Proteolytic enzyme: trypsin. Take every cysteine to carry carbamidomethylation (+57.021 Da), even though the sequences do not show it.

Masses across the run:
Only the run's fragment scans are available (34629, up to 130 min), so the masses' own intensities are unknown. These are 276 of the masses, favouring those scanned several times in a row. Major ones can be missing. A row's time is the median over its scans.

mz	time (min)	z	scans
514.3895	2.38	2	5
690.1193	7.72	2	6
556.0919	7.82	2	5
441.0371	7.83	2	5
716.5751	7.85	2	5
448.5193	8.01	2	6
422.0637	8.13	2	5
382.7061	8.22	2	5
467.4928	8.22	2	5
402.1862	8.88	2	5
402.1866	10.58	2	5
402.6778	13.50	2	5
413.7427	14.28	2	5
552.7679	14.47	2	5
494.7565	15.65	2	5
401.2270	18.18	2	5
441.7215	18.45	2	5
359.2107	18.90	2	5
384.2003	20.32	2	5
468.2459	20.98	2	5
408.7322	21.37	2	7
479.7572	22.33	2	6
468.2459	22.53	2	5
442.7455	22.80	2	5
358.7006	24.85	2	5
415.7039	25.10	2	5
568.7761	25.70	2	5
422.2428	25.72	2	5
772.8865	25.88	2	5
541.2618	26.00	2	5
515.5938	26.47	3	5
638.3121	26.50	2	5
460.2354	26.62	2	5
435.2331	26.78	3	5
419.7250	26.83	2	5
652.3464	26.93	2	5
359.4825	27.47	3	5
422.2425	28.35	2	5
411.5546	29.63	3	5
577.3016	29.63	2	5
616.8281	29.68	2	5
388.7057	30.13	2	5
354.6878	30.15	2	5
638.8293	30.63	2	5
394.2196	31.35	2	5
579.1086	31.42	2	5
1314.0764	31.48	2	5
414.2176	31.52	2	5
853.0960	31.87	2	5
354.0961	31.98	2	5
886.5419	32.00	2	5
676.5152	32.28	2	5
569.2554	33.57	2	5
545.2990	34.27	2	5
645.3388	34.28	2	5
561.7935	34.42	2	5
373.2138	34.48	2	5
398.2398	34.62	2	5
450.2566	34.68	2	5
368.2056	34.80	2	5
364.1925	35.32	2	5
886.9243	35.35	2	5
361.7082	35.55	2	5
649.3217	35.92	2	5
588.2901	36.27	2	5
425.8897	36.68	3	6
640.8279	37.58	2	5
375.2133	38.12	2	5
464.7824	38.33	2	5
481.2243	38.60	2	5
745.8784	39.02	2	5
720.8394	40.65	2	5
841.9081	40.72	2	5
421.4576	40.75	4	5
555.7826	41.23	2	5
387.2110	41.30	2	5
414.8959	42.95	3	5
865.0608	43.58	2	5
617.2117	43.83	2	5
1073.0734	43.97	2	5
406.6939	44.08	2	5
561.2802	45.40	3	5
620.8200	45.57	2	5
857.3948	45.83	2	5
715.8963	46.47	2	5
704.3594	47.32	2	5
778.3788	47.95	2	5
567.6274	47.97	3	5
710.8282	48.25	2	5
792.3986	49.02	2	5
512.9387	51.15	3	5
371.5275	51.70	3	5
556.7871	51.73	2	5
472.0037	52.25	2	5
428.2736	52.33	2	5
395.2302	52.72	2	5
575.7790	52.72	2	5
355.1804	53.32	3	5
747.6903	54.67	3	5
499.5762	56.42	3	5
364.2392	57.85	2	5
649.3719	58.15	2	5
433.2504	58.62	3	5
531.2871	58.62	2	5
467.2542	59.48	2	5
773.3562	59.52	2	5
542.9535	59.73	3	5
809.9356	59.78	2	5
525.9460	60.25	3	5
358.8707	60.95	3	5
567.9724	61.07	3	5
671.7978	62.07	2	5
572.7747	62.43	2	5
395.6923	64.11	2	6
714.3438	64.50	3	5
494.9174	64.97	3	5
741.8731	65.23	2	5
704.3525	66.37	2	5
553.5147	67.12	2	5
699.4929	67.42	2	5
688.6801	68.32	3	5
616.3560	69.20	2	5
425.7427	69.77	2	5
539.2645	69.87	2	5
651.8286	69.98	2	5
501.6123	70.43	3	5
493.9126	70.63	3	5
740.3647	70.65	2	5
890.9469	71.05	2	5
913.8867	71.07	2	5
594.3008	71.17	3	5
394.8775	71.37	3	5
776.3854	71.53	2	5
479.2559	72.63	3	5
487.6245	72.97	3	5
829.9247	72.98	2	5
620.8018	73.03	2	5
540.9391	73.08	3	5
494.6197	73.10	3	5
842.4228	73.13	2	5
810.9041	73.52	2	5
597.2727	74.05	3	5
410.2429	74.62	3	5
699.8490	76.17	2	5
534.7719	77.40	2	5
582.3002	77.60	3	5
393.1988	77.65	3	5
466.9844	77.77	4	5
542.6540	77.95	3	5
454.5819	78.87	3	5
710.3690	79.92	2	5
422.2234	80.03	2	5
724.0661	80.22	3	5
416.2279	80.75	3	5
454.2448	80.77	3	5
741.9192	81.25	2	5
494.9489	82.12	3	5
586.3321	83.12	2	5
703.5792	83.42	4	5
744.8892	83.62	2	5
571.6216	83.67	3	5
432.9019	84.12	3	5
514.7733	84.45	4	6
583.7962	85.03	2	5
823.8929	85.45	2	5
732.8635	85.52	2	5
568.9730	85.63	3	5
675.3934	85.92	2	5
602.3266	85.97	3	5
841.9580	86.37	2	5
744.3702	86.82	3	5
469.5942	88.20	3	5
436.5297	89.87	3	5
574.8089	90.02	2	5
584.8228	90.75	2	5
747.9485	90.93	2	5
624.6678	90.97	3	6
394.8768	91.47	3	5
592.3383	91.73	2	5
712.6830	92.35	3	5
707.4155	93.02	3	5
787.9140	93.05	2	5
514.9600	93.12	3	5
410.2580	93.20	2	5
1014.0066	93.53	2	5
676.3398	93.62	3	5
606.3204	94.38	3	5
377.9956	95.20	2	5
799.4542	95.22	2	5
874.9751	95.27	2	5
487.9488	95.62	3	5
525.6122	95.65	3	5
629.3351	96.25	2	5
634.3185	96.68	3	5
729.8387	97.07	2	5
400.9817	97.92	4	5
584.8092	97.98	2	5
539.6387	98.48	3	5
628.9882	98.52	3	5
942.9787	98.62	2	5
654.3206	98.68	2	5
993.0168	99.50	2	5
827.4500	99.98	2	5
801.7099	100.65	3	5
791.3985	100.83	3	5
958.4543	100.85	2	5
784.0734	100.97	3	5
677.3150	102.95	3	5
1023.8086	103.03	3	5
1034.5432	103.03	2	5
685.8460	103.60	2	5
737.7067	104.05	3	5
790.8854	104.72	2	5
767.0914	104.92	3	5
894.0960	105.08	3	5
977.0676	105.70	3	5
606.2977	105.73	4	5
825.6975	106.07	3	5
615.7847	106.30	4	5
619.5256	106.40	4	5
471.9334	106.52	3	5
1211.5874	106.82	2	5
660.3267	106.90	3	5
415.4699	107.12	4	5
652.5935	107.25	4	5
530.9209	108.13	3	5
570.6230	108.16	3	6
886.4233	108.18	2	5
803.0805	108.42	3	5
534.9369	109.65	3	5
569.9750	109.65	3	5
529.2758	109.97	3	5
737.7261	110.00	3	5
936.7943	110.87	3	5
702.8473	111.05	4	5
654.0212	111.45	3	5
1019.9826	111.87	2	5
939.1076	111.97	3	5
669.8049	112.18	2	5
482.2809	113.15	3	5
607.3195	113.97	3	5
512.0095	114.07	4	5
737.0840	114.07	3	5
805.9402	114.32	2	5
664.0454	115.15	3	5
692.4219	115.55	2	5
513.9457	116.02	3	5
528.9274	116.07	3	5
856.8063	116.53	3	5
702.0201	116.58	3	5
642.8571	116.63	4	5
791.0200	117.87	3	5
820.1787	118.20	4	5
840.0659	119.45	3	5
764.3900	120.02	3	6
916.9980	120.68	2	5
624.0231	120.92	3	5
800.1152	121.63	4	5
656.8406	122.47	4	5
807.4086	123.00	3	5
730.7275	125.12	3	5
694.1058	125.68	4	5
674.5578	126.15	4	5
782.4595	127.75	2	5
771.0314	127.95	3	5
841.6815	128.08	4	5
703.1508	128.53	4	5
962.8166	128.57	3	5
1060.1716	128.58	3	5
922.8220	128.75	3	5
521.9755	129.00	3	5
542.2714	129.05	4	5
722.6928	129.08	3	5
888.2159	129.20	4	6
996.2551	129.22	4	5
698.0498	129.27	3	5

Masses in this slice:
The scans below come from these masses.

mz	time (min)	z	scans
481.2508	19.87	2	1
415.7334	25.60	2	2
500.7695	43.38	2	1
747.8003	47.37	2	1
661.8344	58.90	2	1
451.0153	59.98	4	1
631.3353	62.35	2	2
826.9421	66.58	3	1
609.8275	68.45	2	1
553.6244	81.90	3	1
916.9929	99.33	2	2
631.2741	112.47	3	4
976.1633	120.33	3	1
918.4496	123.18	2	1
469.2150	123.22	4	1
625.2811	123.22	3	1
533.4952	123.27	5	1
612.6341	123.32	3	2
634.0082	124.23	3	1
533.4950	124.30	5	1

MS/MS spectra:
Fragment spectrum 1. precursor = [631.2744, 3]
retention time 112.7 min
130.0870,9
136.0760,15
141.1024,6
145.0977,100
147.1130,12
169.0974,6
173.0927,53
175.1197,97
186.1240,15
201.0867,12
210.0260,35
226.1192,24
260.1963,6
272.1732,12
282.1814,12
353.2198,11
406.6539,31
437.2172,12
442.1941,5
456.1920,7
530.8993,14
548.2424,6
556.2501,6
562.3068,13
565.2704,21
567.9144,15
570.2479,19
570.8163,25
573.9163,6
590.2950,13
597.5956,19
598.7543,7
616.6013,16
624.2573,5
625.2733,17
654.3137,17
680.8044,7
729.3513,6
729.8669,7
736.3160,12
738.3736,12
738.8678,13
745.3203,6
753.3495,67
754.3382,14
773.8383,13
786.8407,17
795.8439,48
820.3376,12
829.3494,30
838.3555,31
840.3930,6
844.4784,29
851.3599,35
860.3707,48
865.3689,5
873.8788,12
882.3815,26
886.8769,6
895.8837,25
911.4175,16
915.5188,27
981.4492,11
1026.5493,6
Fragment ions: no ion series assigned
Proposed peptides: no confident match

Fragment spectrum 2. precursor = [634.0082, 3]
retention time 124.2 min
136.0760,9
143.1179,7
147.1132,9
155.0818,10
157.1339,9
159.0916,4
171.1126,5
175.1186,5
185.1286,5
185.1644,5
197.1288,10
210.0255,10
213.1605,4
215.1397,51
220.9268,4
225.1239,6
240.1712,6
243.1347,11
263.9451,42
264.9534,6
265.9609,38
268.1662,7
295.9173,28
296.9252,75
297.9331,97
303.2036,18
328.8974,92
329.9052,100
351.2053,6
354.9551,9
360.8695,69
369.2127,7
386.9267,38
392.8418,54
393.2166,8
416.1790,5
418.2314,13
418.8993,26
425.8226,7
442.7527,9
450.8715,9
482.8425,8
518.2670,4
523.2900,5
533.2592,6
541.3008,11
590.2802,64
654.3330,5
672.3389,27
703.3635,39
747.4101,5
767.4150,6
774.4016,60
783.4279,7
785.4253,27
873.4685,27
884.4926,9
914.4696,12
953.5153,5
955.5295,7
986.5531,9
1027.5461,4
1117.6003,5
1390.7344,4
Fragment ions:
ion	m/z
y6	590.28
y8	774.40
a2	215.14
y7	703.36
y9	873.47
y3	303.20
y4	418.23
b9	914.47
int. PGITTA	541.30
b2	243.13
y1	147.11
y10	986.55
b8	783.43
int. PGIT	369.21
int. IPG	268.17
y5	533.26
b2-H2O	225.12
y11	1117.60
y14	1390.73
b10	1027.55
Proposed peptides:
1. EIPGITTAMLVALGDDGVK [almost certain]

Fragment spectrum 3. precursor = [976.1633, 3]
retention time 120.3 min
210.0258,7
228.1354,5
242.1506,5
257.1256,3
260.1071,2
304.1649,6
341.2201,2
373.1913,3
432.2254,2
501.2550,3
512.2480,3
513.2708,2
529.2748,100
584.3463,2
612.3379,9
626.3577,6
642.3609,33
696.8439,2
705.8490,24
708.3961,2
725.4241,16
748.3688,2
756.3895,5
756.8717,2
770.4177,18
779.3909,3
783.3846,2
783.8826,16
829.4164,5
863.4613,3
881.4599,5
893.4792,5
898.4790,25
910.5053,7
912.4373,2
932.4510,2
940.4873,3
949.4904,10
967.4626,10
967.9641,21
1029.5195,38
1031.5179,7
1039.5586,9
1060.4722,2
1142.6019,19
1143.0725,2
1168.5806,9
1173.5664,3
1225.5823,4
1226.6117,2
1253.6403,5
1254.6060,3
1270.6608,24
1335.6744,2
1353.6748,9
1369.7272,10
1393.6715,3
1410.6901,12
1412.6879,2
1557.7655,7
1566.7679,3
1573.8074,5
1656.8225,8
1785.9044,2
Fragment ions:
ion	m/z
y4	529.27
y8	1029.52
y5	642.36
y7	898.48
y10	1270.66
y9	1142.60
y6	770.42
b7	725.42
b14	1410.69
y11	1369.73
b10	1039.56
b11	1168.58
b6	612.34
b13	1353.67
b16	1656.82
b9	910.51
b15	1557.77
y2	304.16
int. PTSNLL	626.36
y10-NH3	1253.64
b9-NH3	893.48
int. NL	228.14
y13	1573.81
y7-NH3	881.46
int. QL	242.15
b14-NH3	1393.67
int. QQ	257.13
int. QLMQ	501.26
int. QLM	373.19
y4-NH3	512.25
int. PTSNL	513.27
b7-NH3	708.40
b13-H2O	1335.67
y3	432.23
a6	584.35
int. MQ	260.11
int. NLL	341.22
Proposed peptides:
1. VPTSNLLGQEEGQGFVQLMQQLPQER [almost certain]

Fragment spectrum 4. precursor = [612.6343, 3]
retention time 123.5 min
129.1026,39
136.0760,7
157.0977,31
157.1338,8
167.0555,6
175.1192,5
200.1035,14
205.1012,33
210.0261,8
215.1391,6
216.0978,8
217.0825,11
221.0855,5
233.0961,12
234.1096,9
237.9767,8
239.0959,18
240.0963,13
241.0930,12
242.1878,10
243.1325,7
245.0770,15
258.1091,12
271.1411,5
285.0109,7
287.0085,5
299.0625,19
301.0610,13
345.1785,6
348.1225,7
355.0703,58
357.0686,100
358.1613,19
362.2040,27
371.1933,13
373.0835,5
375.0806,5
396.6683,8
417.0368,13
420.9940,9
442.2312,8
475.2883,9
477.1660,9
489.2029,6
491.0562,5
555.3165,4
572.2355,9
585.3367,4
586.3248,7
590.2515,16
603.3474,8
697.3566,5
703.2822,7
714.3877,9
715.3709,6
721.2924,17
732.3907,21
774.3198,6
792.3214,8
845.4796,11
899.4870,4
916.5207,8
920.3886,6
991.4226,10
Fragment ions:
ion	m/z
a2	205.10
y3	362.20
y6	732.39
int. DEL	358.16
b6	721.29
b5	590.25
int. IEQ	371.19
b2	233.10
y7	845.48
y2-NH3	217.08
b9	991.42
b5-H2O	572.24
y4	475.29
y2	234.11
b4	477.17
int. QAIE	442.23
y2-H2O	216.10
y8	916.52
b7	792.32
y5	603.35
b6-H2O	703.28
b3	348.12
y5-NH3	586.32
b8	920.39
y3-NH3	345.18
b7-H2O	774.32
int. MDEL	489.20
y6-NH3	715.37
int. AQA	271.14
y5-H2O	585.34
y8-NH3	899.49
Proposed peptides:
1. TMDELMAQAIEQIKNT [almost certain]

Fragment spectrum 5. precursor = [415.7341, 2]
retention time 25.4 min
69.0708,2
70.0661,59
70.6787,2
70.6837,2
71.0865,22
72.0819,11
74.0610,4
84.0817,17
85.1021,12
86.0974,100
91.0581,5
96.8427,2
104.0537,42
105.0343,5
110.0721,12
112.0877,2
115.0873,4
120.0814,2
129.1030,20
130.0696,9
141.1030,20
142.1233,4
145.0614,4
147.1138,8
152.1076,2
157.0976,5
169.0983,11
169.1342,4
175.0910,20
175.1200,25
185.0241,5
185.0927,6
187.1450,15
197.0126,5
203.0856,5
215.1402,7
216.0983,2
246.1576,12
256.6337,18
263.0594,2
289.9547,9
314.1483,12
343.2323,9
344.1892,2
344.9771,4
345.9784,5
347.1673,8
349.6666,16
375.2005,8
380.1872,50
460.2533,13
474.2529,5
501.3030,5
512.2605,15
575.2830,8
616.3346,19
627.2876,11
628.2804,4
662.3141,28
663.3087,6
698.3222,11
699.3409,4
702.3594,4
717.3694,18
Fragment ions:
ion	m/z
Imm-P	70.07
Imm-M	104.05
y1	175.12
Imm-K-NH3	84.08
y2	246.16
Imm-V	72.08
y4	474.25
y6	702.36
Imm-R-NH3	112.09
Proposed peptides:
1. KVEPMAR [less likely]

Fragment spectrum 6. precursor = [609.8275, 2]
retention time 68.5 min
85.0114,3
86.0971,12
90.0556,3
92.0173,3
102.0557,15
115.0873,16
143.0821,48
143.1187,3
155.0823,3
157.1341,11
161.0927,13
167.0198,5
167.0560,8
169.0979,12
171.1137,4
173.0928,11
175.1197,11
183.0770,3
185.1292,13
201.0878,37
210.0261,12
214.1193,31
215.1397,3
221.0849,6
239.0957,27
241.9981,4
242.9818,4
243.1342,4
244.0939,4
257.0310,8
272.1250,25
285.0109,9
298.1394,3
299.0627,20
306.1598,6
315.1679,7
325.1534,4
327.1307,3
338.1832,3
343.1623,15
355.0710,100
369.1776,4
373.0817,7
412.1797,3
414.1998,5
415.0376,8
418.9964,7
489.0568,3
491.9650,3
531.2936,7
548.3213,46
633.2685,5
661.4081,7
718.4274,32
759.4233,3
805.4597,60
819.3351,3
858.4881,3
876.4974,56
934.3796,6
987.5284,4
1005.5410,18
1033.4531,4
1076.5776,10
Fragment ions:
ion	m/z
y7	805.46
y8	876.50
b2	143.08
y4	548.32
int. AE	201.09
y6	718.43
b3	214.12
int. AAE	272.13
y9	1005.54
a2	115.09
b4	343.16
Imm-E	102.06
Imm-L/I	86.10
y1	175.12
int. AE-CO	173.09
y10	1076.58
y4-NH3	531.29
a4	315.17
y5	661.41
b5	414.20
y9-H2O	987.53
b4-H2O	325.15
int. GL	171.11
int. GL-CO	143.12
y8-H2O	858.49
int. AE-H2O	183.08
y2	338.18
Proposed peptides:
1. AAAEASGLPLYR [almost certain]

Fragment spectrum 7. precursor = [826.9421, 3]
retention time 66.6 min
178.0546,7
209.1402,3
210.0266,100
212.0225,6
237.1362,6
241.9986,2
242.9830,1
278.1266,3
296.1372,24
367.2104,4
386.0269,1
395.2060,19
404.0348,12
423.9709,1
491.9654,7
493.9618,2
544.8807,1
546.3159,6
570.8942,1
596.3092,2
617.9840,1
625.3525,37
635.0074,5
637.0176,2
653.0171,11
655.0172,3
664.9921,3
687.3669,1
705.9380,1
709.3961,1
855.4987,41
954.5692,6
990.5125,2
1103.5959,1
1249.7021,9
Fragment ions: no ion series assigned
Proposed peptides: unassigned

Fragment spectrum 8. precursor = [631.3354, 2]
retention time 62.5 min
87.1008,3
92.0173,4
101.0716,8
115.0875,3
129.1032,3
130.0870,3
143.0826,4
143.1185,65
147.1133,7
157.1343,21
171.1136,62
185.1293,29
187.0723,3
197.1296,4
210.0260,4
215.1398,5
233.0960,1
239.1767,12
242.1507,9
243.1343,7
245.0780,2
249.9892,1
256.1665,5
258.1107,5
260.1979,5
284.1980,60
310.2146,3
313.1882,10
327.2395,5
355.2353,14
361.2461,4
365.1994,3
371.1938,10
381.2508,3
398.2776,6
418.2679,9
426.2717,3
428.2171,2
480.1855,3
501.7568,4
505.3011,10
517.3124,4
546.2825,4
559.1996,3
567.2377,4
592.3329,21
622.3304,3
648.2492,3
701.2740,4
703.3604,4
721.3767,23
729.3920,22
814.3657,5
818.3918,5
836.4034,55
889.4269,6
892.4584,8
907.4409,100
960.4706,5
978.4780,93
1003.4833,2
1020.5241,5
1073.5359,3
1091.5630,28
Fragment ions:
ion	m/z
y9	907.44
y10	978.48
a2	143.12
b2	171.11
b3	284.20
y8	836.40
int. LA	185.13
y11	1091.56
y7	721.38
int. LA-CO	157.13
y6	592.33
b4	355.24
y5	505.30
int. LAAD	371.19
y4	418.27
y1	147.11
a5	398.28
y9-H2O	889.43
a4	327.24
y2	260.20
int. LAA	256.17
int. TI	215.14
int. AAD	258.11
y10-H2O	960.47
y8-H2O	818.39
y3	361.25
y7-H2O	703.36
int. AA	143.08
int. TI-H2O	197.13
y11^2+	546.28
precursor-H2O^2+	622.33
b5	426.27
int. AA-CO	115.09
y1-H2O	129.10
y1-NH3	130.09
int. AD	187.07
int. DE	245.08
Proposed peptides:
1. GILAADESSGTIK [more likely than not]
2. GLLAADESSGTIK [less likely]
The I/L forms fit the peaks equally well.

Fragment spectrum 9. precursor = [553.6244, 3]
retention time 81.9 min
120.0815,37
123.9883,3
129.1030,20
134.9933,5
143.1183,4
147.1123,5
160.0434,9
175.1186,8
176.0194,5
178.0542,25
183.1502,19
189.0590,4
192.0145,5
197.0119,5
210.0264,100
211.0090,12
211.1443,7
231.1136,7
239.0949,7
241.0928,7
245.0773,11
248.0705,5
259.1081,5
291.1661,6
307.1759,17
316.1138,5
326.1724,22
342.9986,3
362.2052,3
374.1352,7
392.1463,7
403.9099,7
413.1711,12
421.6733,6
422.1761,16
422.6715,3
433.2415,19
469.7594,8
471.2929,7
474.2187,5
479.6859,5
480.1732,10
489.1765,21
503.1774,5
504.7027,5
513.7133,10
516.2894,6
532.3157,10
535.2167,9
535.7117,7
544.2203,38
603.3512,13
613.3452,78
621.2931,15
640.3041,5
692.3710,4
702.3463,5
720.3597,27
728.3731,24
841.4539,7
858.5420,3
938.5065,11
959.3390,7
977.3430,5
Fragment ions: no ion series assigned
Proposed peptides: unassigned

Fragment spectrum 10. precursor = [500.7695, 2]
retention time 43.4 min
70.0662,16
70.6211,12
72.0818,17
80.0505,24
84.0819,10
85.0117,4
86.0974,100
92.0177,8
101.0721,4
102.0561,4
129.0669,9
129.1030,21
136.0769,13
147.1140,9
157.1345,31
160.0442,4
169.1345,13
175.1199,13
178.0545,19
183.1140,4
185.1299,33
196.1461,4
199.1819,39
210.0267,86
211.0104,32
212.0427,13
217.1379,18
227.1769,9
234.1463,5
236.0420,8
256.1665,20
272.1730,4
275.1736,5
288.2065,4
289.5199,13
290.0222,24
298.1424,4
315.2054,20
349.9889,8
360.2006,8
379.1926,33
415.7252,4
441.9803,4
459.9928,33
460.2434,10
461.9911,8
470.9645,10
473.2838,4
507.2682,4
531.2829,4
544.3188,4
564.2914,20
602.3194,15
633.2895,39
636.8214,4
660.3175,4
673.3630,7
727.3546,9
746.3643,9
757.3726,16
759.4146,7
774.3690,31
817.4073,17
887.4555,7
Fragment ions:
ion	m/z
Imm-L/I	86.10
a2	199.18
y8	774.37
y1-H2O	129.10
y3	315.21
Imm-P	70.07
y6	602.32
Imm-K-NH3	84.08
b2	227.18
y1	147.11
y9	887.46
Imm-E	102.06
int. EPA	298.14
Proposed peptides:
1. LLGDTGEPAK [more likely than not]
Looks chimeric with: LAALGGEDAGK, charge 2, m/z 501.27; its peaks: b2 185.13, b3 256.17, y3 275.17, y7 633.29, y9 817.41

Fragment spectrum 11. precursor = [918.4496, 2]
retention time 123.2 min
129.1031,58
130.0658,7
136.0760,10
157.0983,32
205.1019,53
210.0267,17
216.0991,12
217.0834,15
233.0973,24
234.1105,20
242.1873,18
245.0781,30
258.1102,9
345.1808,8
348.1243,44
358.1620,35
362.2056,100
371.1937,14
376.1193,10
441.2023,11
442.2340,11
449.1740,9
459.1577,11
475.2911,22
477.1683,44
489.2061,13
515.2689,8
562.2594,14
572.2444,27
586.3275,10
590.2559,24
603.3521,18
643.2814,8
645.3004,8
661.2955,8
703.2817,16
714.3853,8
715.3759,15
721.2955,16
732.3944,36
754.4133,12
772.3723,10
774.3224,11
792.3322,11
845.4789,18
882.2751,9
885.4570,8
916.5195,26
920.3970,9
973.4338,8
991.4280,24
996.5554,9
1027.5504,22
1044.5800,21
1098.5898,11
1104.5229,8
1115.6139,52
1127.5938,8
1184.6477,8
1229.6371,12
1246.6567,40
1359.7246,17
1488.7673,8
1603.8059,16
Same neutral mass as scan 4, at another charge and at about the same time. Recurring here: that scan's b9, y2, y3, y4, y5, y6, y7 and y8.
Fragment ions:
ion	m/z
y3	362.21
a2	205.10
y10	1115.61
b3	348.12
b4	477.17
y11	1246.66
y6	732.39
int. DEL	358.16
int. DE	245.08
b5-H2O	572.24
y8	916.52
b5	590.26
b2	233.10
b9	991.43
y4	475.29
y9-NH3	1027.55
y9	1044.58
y2	234.11
y7	845.48
int. IK	242.19
y5	603.35
y12	1359.72
y14	1603.81
b6-H2O	703.28
b6	721.30
y6-NH3	715.38
y2-NH3	217.08
int. IEQ	371.19
a5	562.26
int. MDEL	489.21
y11-NH3	1229.64
y2-H2O	216.10
b7-H2O	774.32
b7	792.33
b4-H2O	459.16
y10-NH3	1098.59
int. QAIE	442.23
int. MDE	376.12
y5-NH3	586.33
int. EQ	258.11
a4	449.17
b8	920.40
y3-NH3	345.18
b10	1104.52
y6-H2O	714.39
y13	1488.77
Proposed peptides:
1. TMDELMAQAIEQIKNT [almost certain]

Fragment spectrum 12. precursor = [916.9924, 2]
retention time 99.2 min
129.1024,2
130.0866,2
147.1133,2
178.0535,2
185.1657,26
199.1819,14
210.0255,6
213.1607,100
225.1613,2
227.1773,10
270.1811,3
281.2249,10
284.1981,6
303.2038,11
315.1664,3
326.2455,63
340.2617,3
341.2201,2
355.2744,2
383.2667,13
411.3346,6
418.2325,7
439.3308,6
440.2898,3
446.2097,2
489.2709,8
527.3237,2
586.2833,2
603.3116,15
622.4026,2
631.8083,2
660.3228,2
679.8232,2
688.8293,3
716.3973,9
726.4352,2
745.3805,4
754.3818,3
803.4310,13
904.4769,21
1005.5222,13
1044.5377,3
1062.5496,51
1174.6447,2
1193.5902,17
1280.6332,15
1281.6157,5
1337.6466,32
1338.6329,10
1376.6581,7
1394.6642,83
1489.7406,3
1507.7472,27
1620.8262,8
Fragment ions:
ion	m/z
b2	213.16
y15	1394.66
b3	326.25
y11	1062.55
y14	1337.65
y16	1507.75
a2	185.17
y9	904.48
y12	1193.59
y13	1280.63
y6	603.31
int. IL-CO	199.18
y8	803.43
int. VILG	383.27
y10	1005.52
y3	303.20
int. IL	227.18
y7	716.40
y5	489.27
y17	1620.83
y15-H2O	1376.66
y4	418.23
a4	411.33
int. ILG	284.20
b4	439.33
y16-H2O^2+	745.38
y15-H2O^2+	688.83
y11-H2O	1044.54
y16^2+	754.38
int. SLN	315.17
y16-H2O	1489.74
y1	147.11
y1-H2O	129.10
int. ILGG	341.22
y6-NH3	586.28
b7-H2O	622.40
y14-H2O^2+	660.32
y13-H2O^2+	631.81
y1-NH3	130.09
Proposed peptides:
1. LVILGGSMGTTSLNADGVK [almost certain]

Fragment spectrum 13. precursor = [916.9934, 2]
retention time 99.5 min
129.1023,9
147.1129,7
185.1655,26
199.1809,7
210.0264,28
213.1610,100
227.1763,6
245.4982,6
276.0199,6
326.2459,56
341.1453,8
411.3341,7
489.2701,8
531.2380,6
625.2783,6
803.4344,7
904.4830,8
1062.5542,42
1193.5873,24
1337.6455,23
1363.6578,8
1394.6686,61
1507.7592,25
The same precursor as scan 12 and at about the same time. Shared peaks include that scan's y5, y8, y9, y11, y12, y14, y15 and y16.
Fragment ions:
ion	m/z
b2	213.16
y15	1394.67
b3	326.25
y11	1062.55
a2	185.17
y16	1507.76
y12	1193.59
y14	1337.65
y1-H2O	129.10
y9	904.48
y5	489.27
y1	147.11
int. IL-CO	199.18
y8	803.43
int. IL	227.18
Proposed peptides:
1. LVILGGSMGTTSLNADGVK [almost certain]

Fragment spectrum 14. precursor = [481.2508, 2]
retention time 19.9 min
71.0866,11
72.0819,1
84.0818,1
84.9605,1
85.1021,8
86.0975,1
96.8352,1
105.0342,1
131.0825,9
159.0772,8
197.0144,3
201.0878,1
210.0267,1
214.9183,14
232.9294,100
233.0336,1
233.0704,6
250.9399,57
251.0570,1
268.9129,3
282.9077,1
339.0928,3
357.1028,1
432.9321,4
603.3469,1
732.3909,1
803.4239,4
Fragment ions:
ion	m/z
a2	131.08
b2	159.08
y8	803.42
Imm-L/I	86.10
y6	603.35
y7	732.39
Imm-K-NH3	84.08
Proposed peptides:
1. SAAENSLAAK [more likely than not]

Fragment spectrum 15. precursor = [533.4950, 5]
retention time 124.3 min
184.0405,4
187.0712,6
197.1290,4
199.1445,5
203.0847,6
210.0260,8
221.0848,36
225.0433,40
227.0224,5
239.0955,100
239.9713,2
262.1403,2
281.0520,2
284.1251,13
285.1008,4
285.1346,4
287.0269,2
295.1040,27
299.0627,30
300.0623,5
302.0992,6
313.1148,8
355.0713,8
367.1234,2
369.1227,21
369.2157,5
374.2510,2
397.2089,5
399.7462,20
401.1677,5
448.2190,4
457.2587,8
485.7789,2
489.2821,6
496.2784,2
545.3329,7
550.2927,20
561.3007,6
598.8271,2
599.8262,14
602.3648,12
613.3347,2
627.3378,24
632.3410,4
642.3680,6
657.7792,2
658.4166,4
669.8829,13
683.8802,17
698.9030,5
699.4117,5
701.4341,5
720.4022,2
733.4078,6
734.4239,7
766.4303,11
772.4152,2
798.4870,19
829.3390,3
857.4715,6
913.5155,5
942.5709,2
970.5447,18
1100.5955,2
Fragment ions:
ion	m/z
b12^2+	627.34
y10^2+	550.29
y7^2+	399.75
y7	798.49
b9	970.54
b13^2+	683.88
y11^2+	599.83
int. PEG	284.13
y5	602.36
y8^2+	457.26
y14^2+	734.42
b14^2+	733.41
y4	489.28
int. GED	302.10
b8	857.47
y6	701.43
int. IPEG	397.21
y8	913.52
int. VGED	401.17
b2	199.14
y3	374.25
int. PEGLV	496.28
b9^2+	485.78
b11^2+	598.83
b7	720.40
Proposed peptides:
1. VVIDHGVHIPEGLVVGEDPVLDAKR [almost certain]

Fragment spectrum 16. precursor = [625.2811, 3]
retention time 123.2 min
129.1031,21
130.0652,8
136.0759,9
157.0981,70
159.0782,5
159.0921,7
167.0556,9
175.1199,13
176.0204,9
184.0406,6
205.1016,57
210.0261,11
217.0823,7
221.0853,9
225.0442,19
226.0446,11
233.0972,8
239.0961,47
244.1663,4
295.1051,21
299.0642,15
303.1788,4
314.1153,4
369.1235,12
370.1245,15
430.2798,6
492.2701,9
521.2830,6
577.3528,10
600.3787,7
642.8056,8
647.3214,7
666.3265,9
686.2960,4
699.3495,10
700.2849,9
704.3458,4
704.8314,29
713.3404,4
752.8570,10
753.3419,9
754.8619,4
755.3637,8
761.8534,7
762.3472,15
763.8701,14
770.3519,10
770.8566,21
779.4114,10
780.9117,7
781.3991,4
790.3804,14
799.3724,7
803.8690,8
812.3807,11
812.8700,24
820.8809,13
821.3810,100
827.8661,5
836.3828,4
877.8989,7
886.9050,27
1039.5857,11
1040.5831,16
Fragment ions: no ion series assigned
Proposed peptides: unknown

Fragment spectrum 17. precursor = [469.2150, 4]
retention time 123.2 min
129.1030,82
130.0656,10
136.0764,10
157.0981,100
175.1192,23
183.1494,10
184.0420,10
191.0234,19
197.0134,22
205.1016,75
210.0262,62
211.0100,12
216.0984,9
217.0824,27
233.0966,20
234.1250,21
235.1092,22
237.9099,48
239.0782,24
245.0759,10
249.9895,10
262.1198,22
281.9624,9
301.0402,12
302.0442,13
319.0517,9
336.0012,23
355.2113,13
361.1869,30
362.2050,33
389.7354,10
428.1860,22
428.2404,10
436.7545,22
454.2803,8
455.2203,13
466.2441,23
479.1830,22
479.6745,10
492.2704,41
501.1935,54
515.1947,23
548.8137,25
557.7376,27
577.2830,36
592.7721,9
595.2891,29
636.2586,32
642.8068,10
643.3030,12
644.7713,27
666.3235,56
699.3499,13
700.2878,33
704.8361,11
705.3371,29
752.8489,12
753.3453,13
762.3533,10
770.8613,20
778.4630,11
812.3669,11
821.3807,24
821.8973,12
Fragment ions:
ion	m/z
a2	205.10
y10^2+	577.28
y3	362.21
y2-NH3	217.08
y14^2+	821.38
b2	233.10
y12^2+	699.35
y11^2+ M+1	643.30
b14-NH3^2+	812.37
y11^2+	642.81
y2-H2O	216.10
Proposed peptides:
1. TMDELMAQAIEQIKNT + a calcium ion in place of two protons (+37.947 Da) (site open) [about even]

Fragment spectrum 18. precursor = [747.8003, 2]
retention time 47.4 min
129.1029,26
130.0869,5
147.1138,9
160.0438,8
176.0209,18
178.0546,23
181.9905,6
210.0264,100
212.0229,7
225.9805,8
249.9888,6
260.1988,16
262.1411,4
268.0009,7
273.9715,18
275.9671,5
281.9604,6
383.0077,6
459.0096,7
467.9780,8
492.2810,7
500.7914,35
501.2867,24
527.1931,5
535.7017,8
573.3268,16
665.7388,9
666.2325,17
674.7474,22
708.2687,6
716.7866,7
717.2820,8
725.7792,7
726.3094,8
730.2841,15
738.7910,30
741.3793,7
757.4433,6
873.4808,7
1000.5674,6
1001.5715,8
Fragment ions: no ion series assigned
Proposed peptides: unassigned

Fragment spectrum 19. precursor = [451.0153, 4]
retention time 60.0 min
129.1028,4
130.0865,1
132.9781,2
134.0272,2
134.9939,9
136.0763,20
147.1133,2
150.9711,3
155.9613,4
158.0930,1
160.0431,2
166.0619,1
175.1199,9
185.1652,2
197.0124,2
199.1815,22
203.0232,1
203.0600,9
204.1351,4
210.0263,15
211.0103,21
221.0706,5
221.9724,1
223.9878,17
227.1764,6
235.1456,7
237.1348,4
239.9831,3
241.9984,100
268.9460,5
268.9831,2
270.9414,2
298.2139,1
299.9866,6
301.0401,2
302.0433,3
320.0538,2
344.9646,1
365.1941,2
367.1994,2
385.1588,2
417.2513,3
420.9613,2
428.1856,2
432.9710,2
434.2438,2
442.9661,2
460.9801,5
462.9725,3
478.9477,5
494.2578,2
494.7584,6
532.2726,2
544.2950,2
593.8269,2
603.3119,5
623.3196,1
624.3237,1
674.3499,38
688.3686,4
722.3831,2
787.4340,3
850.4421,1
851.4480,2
Fragment ions: no ion series assigned
Proposed peptides: unknown

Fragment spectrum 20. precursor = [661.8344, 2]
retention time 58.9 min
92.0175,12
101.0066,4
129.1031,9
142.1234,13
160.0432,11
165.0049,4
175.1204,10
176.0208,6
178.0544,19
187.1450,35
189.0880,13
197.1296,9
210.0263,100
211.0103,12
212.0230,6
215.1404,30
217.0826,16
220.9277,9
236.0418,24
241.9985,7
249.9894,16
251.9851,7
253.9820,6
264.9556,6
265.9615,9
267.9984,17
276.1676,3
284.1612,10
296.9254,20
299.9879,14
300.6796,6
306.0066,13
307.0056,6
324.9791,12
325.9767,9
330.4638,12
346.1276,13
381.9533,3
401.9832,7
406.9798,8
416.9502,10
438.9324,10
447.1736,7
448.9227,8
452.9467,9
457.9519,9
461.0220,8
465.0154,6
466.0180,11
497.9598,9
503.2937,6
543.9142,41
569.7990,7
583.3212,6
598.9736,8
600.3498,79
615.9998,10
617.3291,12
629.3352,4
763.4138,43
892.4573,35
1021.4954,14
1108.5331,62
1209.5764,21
Fragment ions:
ion	m/z
y5	600.35
y9	1108.53
y6	763.41
a2	187.15
y7	892.46
b2	215.14
y10	1209.58
y8	1021.50
int. SEE	346.13
b3-H2O	284.16
y1	175.12
b2-H2O	197.13
int. TSEE	447.17
y5^2+	300.68
y5-NH3	583.32
y4	503.29
y2	276.17
Proposed peptides:
1. ITSEEYPLNTR [almost certain]

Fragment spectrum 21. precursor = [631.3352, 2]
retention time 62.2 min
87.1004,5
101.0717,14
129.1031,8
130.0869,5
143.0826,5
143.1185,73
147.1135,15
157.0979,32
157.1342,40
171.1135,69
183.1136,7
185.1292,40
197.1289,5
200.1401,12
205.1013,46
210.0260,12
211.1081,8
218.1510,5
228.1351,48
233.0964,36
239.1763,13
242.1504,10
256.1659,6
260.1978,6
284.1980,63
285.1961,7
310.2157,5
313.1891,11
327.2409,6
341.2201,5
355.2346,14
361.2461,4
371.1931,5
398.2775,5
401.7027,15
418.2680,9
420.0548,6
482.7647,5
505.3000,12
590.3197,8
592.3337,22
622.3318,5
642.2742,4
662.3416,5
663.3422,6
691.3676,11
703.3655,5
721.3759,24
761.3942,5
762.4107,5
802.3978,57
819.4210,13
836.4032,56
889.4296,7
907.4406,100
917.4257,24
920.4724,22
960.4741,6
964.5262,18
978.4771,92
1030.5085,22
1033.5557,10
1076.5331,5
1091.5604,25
Fragment ions:
ion	m/z
y9	907.44
y10	978.48
a2	143.12
b2	171.11
b3	284.20
y8	836.40
int. LA	185.13
int. LA-CO	157.13
y11	1091.56
y7	721.38
y6	592.33
y1	147.11
b4	355.23
y5	505.30
y4	418.27
y1-H2O	129.10
y9-H2O	889.43
y2	260.20
a4	327.24
int. LAA	256.17
y10-H2O	960.47
precursor-H2O^2+	622.33
int. LAAD	371.19
y1-NH3	130.09
int. AA	143.08
y7-H2O	703.37
y3	361.25
Proposed peptides:
1. GILAADESSGTIK [more likely than not]
2. GLLAADESSGTIK [less likely]
The I/L forms fit the peaks equally well.

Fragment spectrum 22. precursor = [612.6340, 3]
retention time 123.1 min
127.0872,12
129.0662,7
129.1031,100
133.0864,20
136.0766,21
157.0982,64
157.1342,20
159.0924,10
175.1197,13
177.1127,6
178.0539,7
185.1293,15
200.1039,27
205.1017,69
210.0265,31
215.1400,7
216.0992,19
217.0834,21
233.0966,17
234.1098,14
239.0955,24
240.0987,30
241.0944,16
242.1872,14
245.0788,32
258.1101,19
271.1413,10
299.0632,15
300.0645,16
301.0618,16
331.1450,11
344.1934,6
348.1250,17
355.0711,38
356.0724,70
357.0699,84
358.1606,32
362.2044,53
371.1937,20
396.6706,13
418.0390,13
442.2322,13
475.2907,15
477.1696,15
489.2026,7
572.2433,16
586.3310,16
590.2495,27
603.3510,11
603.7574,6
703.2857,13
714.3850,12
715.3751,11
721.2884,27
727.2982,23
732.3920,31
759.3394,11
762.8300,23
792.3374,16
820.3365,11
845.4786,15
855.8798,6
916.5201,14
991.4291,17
Same precursor as scan 4 and at about the same time. Shared peaks include that scan's b9, y2, y3, y4, y5, y6, y7 and y8.
Fragment ions:
ion	m/z
a2	205.10
y3	362.20
int. DEL	358.16
y6	732.39
b5	590.25
b6	721.29
y2-NH3	217.08
int. IEQ	371.19
y2-H2O	216.10
b2	233.10
b9	991.43
b3	348.13
b5-H2O	572.24
b7	792.34
y5-NH3	586.33
b4	477.17
y7	845.48
y4	475.29
y8	916.52
y2	234.11
int. QAIE	442.23
b6-H2O	703.29
y6-H2O	714.39
int. MAQ	331.15
y6-NH3	715.38
y5	603.35
int. AQA	271.14
int. MDEL	489.20
y3-H2O	344.19
Proposed peptides:
1. TMDELMAQAIEQIKNT [almost certain]

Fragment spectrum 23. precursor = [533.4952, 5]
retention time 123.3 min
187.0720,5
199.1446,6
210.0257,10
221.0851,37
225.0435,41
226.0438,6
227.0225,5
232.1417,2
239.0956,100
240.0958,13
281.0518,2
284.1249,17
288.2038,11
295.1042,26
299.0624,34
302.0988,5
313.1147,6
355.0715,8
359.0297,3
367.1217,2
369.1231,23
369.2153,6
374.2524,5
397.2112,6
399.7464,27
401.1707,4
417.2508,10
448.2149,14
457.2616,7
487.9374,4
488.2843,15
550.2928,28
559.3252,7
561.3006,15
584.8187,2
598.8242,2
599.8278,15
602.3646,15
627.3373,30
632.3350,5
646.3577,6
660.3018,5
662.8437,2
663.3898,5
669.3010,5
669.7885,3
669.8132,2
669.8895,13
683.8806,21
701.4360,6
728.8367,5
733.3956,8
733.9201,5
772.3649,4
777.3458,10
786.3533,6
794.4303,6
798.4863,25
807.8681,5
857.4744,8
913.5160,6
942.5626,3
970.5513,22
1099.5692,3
The same precursor as scan 15. Shared peaks include that scan's y5, y6, y7, y7^2+, y8, y8^2+, y10^2+ and y11^2+.
Fragment ions:
ion	m/z
b12^2+	627.34
y10^2+	550.29
y7^2+	399.75
y7	798.49
b9	970.55
b13^2+	683.88
int. PEG	284.12
y11^2+	599.83
y5	602.36
b8	857.47
y8^2+	457.26
int. IPEG	397.21
y6	701.44
y8	913.52
b2	199.14
int. GED	302.10
y3	374.25
int. VGED	401.17
y10	1099.57
b11^2+	598.82
Proposed peptides:
1. VVIDHGVHIPEGLVVGEDPVLDAKR [almost certain]

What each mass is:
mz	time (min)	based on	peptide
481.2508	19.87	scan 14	SAAENSLAAK (uncertain)
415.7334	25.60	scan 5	KVEPMAR (only a guess)
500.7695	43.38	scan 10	LLGDTGEPAK (uncertain)
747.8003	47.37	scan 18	unlabelled
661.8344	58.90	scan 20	ITSEEYPLNTR
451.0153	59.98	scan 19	unlabelled
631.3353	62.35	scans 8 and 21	GILAADESSGTIK (I or L uncertain)
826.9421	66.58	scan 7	unlabelled
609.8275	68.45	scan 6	AAAEASGLPLYR
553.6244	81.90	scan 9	unlabelled
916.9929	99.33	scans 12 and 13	LVILGGSMGTTSLNADGVK
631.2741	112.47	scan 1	unlabelled
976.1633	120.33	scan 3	VPTSNLLGQEEGQGFVQLMQQLPQER
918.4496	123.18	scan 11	TMDELMAQAIEQIKNT
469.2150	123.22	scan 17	TMDELMAQAIEQIKNT + a calcium ion in place of two protons (+37.947 Da) (site open) (only a guess)
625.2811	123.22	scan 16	unlabelled
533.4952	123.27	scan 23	VVIDHGVHIPEGLVVGEDPVLDAKR
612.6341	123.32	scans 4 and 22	TMDELMAQAIEQIKNT
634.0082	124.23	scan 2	EIPGITTAMLVALGDDGVK
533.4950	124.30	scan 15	VVIDHGVHIPEGLVVGEDPVLDAKR